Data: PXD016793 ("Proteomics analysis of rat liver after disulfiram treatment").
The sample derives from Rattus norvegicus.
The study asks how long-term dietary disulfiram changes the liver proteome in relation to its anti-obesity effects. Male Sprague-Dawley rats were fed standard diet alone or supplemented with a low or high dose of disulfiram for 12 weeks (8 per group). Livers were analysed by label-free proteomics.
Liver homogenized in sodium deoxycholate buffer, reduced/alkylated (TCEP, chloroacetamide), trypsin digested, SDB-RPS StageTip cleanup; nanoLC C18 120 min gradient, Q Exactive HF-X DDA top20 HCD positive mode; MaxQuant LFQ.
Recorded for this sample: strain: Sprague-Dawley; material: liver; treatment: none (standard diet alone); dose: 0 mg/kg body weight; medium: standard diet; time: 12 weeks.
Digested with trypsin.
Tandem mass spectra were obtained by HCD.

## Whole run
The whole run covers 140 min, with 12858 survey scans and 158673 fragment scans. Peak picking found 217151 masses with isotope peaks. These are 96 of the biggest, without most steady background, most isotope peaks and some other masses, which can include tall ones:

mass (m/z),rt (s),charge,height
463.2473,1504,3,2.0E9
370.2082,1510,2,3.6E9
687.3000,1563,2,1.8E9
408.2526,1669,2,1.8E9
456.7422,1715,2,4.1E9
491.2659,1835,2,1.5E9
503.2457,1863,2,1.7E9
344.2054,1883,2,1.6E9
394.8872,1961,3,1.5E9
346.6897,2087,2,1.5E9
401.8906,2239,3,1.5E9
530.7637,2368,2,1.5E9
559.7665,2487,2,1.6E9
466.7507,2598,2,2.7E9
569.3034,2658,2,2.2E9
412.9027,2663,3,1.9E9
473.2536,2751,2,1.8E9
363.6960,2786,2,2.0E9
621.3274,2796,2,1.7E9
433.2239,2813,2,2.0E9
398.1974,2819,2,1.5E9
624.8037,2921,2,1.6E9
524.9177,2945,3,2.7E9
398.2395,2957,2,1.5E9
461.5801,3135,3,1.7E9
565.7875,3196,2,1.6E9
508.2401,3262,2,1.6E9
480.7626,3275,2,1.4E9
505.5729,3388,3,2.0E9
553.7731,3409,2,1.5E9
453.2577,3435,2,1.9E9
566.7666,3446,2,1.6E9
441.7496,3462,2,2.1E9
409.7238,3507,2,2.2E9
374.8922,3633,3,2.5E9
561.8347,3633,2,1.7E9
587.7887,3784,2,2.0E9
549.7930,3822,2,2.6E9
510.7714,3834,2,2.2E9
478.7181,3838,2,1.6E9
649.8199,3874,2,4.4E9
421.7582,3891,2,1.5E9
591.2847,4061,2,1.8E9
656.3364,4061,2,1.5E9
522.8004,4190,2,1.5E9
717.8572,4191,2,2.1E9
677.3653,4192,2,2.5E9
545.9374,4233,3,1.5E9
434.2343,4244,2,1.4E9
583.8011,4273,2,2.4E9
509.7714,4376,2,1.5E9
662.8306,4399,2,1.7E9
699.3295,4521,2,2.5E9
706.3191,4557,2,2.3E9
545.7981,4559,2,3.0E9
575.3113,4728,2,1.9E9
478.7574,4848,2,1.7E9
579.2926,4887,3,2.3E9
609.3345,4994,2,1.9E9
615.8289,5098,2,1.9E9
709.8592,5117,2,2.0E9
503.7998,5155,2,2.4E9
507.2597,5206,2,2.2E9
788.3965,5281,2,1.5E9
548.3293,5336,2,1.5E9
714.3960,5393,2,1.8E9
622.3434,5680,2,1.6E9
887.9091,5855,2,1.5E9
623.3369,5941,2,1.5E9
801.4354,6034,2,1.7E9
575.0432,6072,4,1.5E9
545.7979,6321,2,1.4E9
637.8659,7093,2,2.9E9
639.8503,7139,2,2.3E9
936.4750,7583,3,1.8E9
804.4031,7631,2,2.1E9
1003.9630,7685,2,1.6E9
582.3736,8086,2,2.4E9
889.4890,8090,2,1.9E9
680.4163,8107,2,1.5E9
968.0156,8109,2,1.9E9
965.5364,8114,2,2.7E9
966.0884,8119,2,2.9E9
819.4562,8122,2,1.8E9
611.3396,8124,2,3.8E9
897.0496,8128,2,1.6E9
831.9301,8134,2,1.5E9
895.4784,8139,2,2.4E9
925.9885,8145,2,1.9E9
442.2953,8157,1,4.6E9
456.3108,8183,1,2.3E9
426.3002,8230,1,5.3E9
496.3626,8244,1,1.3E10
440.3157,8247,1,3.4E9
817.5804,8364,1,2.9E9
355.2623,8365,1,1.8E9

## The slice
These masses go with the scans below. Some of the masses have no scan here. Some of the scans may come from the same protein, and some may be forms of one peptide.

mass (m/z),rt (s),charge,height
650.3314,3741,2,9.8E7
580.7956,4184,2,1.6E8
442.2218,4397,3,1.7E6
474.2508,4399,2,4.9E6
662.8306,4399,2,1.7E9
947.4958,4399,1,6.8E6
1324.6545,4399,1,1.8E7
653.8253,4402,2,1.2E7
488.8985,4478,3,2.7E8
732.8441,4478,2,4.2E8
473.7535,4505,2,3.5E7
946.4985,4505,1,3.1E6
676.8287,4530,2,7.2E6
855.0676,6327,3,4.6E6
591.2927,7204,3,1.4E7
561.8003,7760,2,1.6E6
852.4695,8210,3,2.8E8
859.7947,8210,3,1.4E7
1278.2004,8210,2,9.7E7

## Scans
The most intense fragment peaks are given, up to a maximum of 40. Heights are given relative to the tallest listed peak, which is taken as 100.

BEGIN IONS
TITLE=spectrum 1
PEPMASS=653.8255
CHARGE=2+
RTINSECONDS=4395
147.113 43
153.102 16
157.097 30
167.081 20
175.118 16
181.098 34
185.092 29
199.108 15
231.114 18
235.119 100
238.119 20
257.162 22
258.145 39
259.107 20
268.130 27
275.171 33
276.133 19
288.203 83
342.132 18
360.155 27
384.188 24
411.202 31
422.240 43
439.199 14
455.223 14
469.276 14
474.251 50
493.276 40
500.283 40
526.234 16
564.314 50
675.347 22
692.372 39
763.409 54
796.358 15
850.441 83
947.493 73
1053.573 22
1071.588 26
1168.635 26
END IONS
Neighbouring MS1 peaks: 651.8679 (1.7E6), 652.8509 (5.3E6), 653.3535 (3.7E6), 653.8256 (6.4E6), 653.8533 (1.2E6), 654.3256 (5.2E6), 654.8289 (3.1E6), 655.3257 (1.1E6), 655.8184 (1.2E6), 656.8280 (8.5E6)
Match: [Glu->pyro-Glu]-EFTPSAQAAFQK
Reliability: favoured, 75%
Other candidates: another sequence or form, outside chance, 25%
Protein: a variant or close relative of Hemoglobin subunit beta-1 (Hbb, P02091), if the peptide is right
Peak assignments:
y1 147.113
int PS-CO 157.097
int PS-H2O 167.081
int TP-H2O 181.098
int PS 185.092
int TP 199.108
a2 231.114
y2-H2O 257.162
y2-NH3 258.145
b2 259.107
y2 275.171
int FQ 276.133
b3 360.155
int PSAQ 384.188
y3 422.240
b4-H2O 439.199
int PSAQA 455.223
y9++ 474.251
y4 493.276
b5-H2O 526.234
y5 564.314
y6-NH3 675.347
y6 692.372
y7 763.409
b8-H2O 796.358
y8 850.441
y9 947.493

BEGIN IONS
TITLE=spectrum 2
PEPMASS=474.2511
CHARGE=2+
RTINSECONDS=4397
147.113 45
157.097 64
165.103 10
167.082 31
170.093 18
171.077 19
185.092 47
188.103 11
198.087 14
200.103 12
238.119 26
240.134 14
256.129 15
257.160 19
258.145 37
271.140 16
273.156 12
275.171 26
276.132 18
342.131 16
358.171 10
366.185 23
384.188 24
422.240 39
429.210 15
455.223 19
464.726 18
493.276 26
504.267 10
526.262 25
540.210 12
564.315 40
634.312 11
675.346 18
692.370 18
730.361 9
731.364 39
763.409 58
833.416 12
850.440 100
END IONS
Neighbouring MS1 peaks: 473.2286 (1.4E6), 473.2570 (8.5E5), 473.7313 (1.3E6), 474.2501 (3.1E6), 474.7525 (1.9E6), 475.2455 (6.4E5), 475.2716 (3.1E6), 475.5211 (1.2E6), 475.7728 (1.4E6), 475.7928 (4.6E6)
Match: PSAQAAFQK
Reliability: secure, 99%
Protein: a variant or close relative of Hemoglobin subunit beta-1 (Hbb, P02091)
Peak assignments:
y1 147.113
a2 157.097
b2-H2O 167.082
b2 185.092
int AQ 200.103
b3-H2O 238.119
b3 256.129
y2-H2O 257.160
y2-NH3 258.145
int AQA 271.140
y2 275.171
int SAQA 358.171
b4 384.188
y3 422.240
b5 455.223
y4 493.276
b6 526.262
y5 564.315
y6-NH3 675.346
y6 692.370
y7 763.409
y8-NH3 833.416
y8 850.440

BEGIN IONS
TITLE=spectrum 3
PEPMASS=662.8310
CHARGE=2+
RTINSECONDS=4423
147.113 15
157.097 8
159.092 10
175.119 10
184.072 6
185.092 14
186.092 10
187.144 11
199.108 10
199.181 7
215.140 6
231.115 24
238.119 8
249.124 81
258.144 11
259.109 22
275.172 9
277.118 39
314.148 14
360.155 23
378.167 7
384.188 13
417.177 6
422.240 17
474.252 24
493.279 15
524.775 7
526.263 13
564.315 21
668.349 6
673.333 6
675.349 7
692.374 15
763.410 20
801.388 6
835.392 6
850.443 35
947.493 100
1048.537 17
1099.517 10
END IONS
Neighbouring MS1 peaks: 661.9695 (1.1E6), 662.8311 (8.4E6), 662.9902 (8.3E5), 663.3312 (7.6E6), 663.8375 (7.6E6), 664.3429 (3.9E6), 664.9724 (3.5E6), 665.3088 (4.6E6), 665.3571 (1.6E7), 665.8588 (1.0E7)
Compared with scan 2, the neutral mass is about 377.16 Da heavier. The two peak together, so the shorter may have broken off the longer in the ion source. The peaks in common include scan 2's y1, y2, y3, y4, y5, y6, y7 and y8.
Match: EFTPSAQAAFQK
Reliability: secure, 99%
Protein: a variant or close relative of Hemoglobin subunit beta-1 (Hbb, P02091)
Peak assignments:
y1 147.113
int PS-CO 157.097
int PS 185.092
int TP 199.108
a2 249.124
y2-NH3 258.144
b2-H2O 259.109
y2 275.172
b2 277.118
b3-H2O 360.155
b3 378.167
int PSAQ 384.188
y3 422.240
y9++ 474.252
y4 493.279
y10++ 524.775
int PSAQAA 526.263
y5 564.315
y6-NH3 675.349
y6 692.374
y7 763.410
y8 850.443
y9 947.493
y10 1048.537

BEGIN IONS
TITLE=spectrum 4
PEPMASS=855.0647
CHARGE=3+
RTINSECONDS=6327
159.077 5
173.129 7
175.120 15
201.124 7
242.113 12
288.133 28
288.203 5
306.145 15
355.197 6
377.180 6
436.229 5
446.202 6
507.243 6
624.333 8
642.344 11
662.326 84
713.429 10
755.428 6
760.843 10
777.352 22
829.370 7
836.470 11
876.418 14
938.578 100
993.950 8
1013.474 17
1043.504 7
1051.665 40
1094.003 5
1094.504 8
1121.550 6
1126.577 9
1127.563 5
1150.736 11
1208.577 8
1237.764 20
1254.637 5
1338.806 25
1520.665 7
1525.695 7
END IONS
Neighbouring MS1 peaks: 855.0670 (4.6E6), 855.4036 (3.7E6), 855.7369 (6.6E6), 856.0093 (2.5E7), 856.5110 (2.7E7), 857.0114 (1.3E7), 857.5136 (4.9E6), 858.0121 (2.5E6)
Match: GTFASLSELHC[Trioxidation]DKLHVDPENFR
Reliability: probable, 85%
Other candidates: another sequence or form, outside chance, 15%
Protein: a variant or close relative of Hemoglobin subunit beta-1 (Hbb, P02091)
Peak assignments:
b2 159.077
int SL-CO 173.129
y1 175.120
int SL 201.124
b3-H2O 288.133
b3 306.145
b4 377.180
y3 436.229
b5-H2O 446.202
y8++ 507.243
y5 662.326
y12++ 760.843
y6 777.352
y13++ 829.370
y7 876.418
y16++ 993.950
y8 1013.474
b10 1043.504
y18++ 1094.003
y18++ 13C 1094.504
y9 1126.577
y10 1254.637
y12 1520.665

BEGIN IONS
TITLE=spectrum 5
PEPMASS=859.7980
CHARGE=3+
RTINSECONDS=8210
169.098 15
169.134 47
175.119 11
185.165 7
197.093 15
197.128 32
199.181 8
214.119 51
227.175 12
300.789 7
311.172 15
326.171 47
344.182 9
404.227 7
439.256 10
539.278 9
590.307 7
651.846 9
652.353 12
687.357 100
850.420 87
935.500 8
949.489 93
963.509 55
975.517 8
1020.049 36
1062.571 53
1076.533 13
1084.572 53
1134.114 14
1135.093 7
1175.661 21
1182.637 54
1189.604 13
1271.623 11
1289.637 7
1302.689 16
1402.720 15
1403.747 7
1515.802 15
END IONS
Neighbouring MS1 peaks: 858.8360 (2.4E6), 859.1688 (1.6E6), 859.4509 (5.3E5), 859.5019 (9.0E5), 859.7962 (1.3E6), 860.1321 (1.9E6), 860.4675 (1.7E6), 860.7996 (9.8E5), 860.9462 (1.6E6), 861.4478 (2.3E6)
Match: VNPVEIGAESLASLLIVYPWTQR + a sodium ion in place of a proton (+21.982 Da) (site open)
Reliability: probable, 90%
Protein: a variant or close relative of Hemoglobin subunit beta-1 (Hbb, P02091)
Peak assignments:
int PV-CO 169.134
y1 175.119
b2-NH3 197.093
int PV 197.128
int LL-CO 199.181
b2 214.119
int LL 227.175
b3 311.172
int PVE 326.171
y5++ 344.182
y3 404.227
int PVEI 439.256
b5 539.278
y4 590.307
y5 687.357
y6 850.420
y7 949.489
y17++ 963.509
y18++ 1020.049
y8 1062.571
y19++ 1084.572
y20++ 1134.114
y9 1175.661
y21++ 1182.637
b13-H2O 1271.623
b13 1289.637
b14 1402.720
b15 1515.802

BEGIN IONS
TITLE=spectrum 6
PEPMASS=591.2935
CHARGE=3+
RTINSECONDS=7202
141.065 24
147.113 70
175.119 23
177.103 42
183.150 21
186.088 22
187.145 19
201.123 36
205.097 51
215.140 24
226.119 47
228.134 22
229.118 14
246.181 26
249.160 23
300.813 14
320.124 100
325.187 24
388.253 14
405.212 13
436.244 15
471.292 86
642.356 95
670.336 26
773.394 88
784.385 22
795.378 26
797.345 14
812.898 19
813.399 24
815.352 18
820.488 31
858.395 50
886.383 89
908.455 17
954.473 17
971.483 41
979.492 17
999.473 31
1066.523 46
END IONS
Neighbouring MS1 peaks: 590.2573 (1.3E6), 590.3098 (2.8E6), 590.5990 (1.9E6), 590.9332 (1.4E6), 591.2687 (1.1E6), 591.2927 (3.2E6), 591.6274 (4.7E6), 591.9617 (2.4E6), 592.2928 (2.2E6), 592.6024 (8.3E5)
Match: unidentified

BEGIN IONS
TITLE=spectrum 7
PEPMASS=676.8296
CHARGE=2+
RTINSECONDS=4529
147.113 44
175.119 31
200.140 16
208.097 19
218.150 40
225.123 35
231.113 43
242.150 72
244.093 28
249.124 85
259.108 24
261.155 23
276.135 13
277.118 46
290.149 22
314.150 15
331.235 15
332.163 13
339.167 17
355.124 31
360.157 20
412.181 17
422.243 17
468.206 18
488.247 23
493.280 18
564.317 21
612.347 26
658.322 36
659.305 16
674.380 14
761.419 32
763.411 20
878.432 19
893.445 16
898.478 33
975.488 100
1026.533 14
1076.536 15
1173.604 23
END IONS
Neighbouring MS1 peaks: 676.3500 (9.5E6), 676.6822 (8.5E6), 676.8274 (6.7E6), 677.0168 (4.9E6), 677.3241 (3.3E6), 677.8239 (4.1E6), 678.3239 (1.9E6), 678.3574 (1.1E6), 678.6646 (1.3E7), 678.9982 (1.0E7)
Compared with scan 3, this peptide measures about 28.00 Da heavier. Shared peaks include scan 3's b2, y1, y3, y4, y5 and y7. Moved by the same mass, divided by the ion's charge: that scan's y8 to 878.432, y9 to 975.488, y9++ to 488.247, y10 to 1076.536.
Match: EFTPS[Formyl]AQAAFQK
Reliability: probable, 90%
Protein: a variant or close relative of Hemoglobin subunit beta-1 (Hbb, P02091)
Peak assignments:
y1 147.113
a2 249.124
b2-H2O 259.108
int FQ 276.135
b2 277.118
int AAF 290.149
b3-H2O 360.157
int PS[Formyl]AQ 412.181
y3 422.243
y9++ 488.247
y4 493.280
y5 564.317
y7 763.411
y8 878.432
y9 975.488
y10 1076.536

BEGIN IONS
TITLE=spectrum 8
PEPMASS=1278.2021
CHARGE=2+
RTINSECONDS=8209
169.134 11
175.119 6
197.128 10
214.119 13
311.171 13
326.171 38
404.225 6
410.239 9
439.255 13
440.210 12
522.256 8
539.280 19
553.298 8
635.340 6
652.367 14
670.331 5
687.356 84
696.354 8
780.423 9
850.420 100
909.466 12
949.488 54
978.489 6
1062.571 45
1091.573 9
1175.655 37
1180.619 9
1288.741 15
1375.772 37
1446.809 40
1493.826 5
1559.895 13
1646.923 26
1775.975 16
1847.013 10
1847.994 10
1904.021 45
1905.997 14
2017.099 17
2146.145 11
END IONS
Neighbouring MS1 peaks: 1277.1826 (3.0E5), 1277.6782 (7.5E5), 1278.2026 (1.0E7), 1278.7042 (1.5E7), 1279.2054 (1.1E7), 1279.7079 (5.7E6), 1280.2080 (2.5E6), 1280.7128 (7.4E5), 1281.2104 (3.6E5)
Against scan 5, this peptide measures about 21.98 Da lighter. Shared peaks include scan 5's b5, y1, y3, y5, y6, y7, y8 and y9. Shifted by that mass: that scan's b15 to 1493.826.
Match: VNPVEIGAESLASLLIVYPWTQR
Reliability: secure, 99%
Protein: a variant or close relative of Hemoglobin subunit beta-1 (Hbb, P02091)
Peak assignments:
int PV-CO 169.134
y1 175.119
int PV 197.128
b2 214.119
b3 311.171
int PVE 326.171
y3 404.225
b4 410.239
int PVEI 439.255
int NPVE 440.210
b5-NH3 522.256
b5 539.280
b6-NH3 635.340
b6 652.367
y5-NH3 670.331
y5 687.356
b8 780.423
y6 850.420
b9 909.466
y7 949.488
b10-H2O 978.489
y8 1062.571
b11-H2O 1091.573
y9 1175.655
b12 1180.619
y10 1288.741
y11 1375.772
y12 1446.809
b15 1493.826
y13 1559.895
y14 1646.923
y15 1775.975
y16 1847.013
y17 1904.021
y18 2017.099
y19 2146.145

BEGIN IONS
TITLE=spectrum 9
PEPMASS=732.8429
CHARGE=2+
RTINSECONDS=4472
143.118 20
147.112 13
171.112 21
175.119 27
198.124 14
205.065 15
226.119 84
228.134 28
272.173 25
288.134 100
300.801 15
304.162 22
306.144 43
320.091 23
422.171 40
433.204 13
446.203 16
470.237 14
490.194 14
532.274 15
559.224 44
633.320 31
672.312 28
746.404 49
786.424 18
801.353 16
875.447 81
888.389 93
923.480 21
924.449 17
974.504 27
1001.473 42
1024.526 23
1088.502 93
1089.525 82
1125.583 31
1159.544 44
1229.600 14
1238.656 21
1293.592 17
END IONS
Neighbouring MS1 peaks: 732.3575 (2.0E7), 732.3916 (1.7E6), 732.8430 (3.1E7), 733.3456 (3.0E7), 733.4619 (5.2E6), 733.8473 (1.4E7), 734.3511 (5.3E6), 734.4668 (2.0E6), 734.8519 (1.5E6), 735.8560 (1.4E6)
Match: GTFASLSELHC[Carbamidomethyl]DK
Reliability: secure, 99%
Protein: a variant or close relative of Hemoglobin subunit beta-1 (Hbb, P02091)
Peak assignments:
y1 147.112
b3-H2O 288.134
b3 306.144
y3 422.171
b5-H2O 446.203
y4 559.224
y5 672.312
y6 801.353
y7 888.389
y8 1001.473
y9 1088.502
y10 1159.544
Apparently also in the isolation window: VAGM[Oxidation]DVELTVEER [z=2] - b2 171.112, y1 175.119, b3 228.134, y2 304.162, y3 433.204, b5 490.194, y4 532.274, y5 633.320, y6 746.404, y7 875.447, y11 1293.592

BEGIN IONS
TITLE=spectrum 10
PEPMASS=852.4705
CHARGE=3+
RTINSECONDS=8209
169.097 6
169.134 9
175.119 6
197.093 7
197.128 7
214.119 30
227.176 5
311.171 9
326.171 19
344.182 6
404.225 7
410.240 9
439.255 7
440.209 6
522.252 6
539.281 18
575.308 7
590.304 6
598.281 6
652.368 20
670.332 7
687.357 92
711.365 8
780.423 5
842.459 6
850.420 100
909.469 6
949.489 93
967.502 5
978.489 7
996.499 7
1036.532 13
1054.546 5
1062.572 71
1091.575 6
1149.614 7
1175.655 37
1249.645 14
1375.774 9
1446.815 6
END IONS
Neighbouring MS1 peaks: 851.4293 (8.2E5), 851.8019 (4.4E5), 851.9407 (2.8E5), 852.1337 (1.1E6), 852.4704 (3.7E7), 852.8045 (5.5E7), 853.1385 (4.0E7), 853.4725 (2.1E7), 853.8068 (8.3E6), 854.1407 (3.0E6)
Same neutral mass as scan 8, in a different charge state and at about the same time. Recurring here: that scan's y3, y5, y6, y7, y8, y9, y11 and y12.
Match: VNPVEIGAESLASLLIVYPWTQR
Reliability: secure, 99%
Protein: a variant or close relative of Hemoglobin subunit beta-1 (Hbb, P02091)
Peak assignments:
int PV-CO 169.134
y1 175.119
b2-NH3 197.093
int PV 197.128
b2 214.119
int LL 227.176
b3 311.171
int PVE 326.171
y5++ 344.182
y3 404.225
b4 410.240
int PVEI 439.255
b5-NH3 522.252
b5 539.281
y4 590.304
b6 652.368
y5-NH3 670.332
y5 687.357
b8 780.423
y6 850.420
b9 909.469
y7 949.489
b10-H2O 978.489
b10 996.499
y8 1062.572
b11-H2O 1091.575
y9 1175.655
b13-H2O 1249.645
y11 1375.774
y12 1446.815

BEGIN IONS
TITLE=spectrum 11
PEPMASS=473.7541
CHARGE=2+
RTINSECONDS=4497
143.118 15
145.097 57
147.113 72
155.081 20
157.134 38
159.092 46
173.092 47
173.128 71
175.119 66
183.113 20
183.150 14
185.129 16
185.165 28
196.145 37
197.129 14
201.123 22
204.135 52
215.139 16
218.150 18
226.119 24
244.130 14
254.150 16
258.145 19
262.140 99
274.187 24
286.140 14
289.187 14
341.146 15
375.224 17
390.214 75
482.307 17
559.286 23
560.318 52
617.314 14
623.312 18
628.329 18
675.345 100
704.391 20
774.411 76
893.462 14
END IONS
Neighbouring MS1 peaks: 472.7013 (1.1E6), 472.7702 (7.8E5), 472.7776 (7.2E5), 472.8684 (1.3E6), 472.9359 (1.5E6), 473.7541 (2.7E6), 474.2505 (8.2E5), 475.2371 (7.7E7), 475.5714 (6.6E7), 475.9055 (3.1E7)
Match: ATVN[Deamidated]GLWGK
Reliability: secure, 99%
Protein: a variant or close relative of Hemoglobin subunit beta-1 (Hbb, P02091)
Peak assignments:
a2 145.097
y1 147.113
b2-H2O 155.081
Imm-W 159.092
b2 173.092
int TV-CO 173.128
int TV-H2O 183.113
int TV 201.123
y2 204.135
b3-H2O 254.150
int N[Deamidated]GL 286.140
y3 390.214
y5 560.318
y6 675.345
y7 774.411

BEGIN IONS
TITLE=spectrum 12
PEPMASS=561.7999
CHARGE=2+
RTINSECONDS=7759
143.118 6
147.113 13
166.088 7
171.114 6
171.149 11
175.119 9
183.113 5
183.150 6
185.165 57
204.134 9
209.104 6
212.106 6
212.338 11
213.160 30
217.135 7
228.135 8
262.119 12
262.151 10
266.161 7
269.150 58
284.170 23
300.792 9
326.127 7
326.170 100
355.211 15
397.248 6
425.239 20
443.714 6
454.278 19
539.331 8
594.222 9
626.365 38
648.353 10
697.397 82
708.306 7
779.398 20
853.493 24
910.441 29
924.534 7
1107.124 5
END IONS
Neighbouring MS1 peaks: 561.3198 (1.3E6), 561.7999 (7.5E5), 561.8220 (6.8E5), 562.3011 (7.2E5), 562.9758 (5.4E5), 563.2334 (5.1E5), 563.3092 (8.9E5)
Match: VIMMGHHLGK
Reliability: secure, 99%
Protein: a variant or close relative of Hemoglobin subunit beta-1 (Hbb, P02091)
Peak assignments:
y1 147.113
a2 185.165
y2 204.134
b2 213.160
int MGH 326.127
y4 454.278
y6 648.353
y7 779.398
y8 910.441

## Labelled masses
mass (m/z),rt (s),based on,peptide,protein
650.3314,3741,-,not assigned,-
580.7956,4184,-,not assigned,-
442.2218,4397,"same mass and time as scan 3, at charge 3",EFTPSAQAAFQK,a variant or close relative of Hbb
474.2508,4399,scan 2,PSAQAAFQK,a variant or close relative of Hbb
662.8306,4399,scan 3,EFTPSAQAAFQK,a variant or close relative of Hbb
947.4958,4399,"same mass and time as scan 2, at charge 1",PSAQAAFQK,a variant or close relative of Hbb
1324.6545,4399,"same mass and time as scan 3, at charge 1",EFTPSAQAAFQK,a variant or close relative of Hbb
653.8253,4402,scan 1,[Glu->pyro-Glu]-EFTPSAQAAFQK (uncertain),"a variant or close relative of Hbb, if the peptide is right"
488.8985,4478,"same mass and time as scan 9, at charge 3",GTFASLSELHC[Carbamidomethyl]DK,a variant or close relative of Hbb
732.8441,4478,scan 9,GTFASLSELHC[Carbamidomethyl]DK,a variant or close relative of Hbb
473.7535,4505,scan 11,ATVN[Deamidated]GLWGK,a variant or close relative of Hbb
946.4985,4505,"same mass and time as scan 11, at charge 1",ATVN[Deamidated]GLWGK,a variant or close relative of Hbb
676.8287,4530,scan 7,EFTPS[Formyl]AQAAFQK,a variant or close relative of Hbb
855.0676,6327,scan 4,GTFASLSELHC[Trioxidation]DKLHVDPENFR,a variant or close relative of Hbb
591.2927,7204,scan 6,not assigned,-
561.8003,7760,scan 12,VIMMGHHLGK,a variant or close relative of Hbb
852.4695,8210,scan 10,VNPVEIGAESLASLLIVYPWTQR,a variant or close relative of Hbb
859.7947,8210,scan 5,"VNPVEIGAESLASLLIVYPWTQR, carrying a sodium ion in place of a proton (+21.982 Da) at an undetermined site",a variant or close relative of Hbb
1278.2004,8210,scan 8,VNPVEIGAESLASLLIVYPWTQR,a variant or close relative of Hbb

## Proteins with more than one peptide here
- Scans 2, 3, 4, 5, 7, 8, 9, 10, 11 and 12: 7 peptides of Hemoglobin subunit beta-1 (Hbb, P02091) or of its close relatives. Scan 1 may belong here too.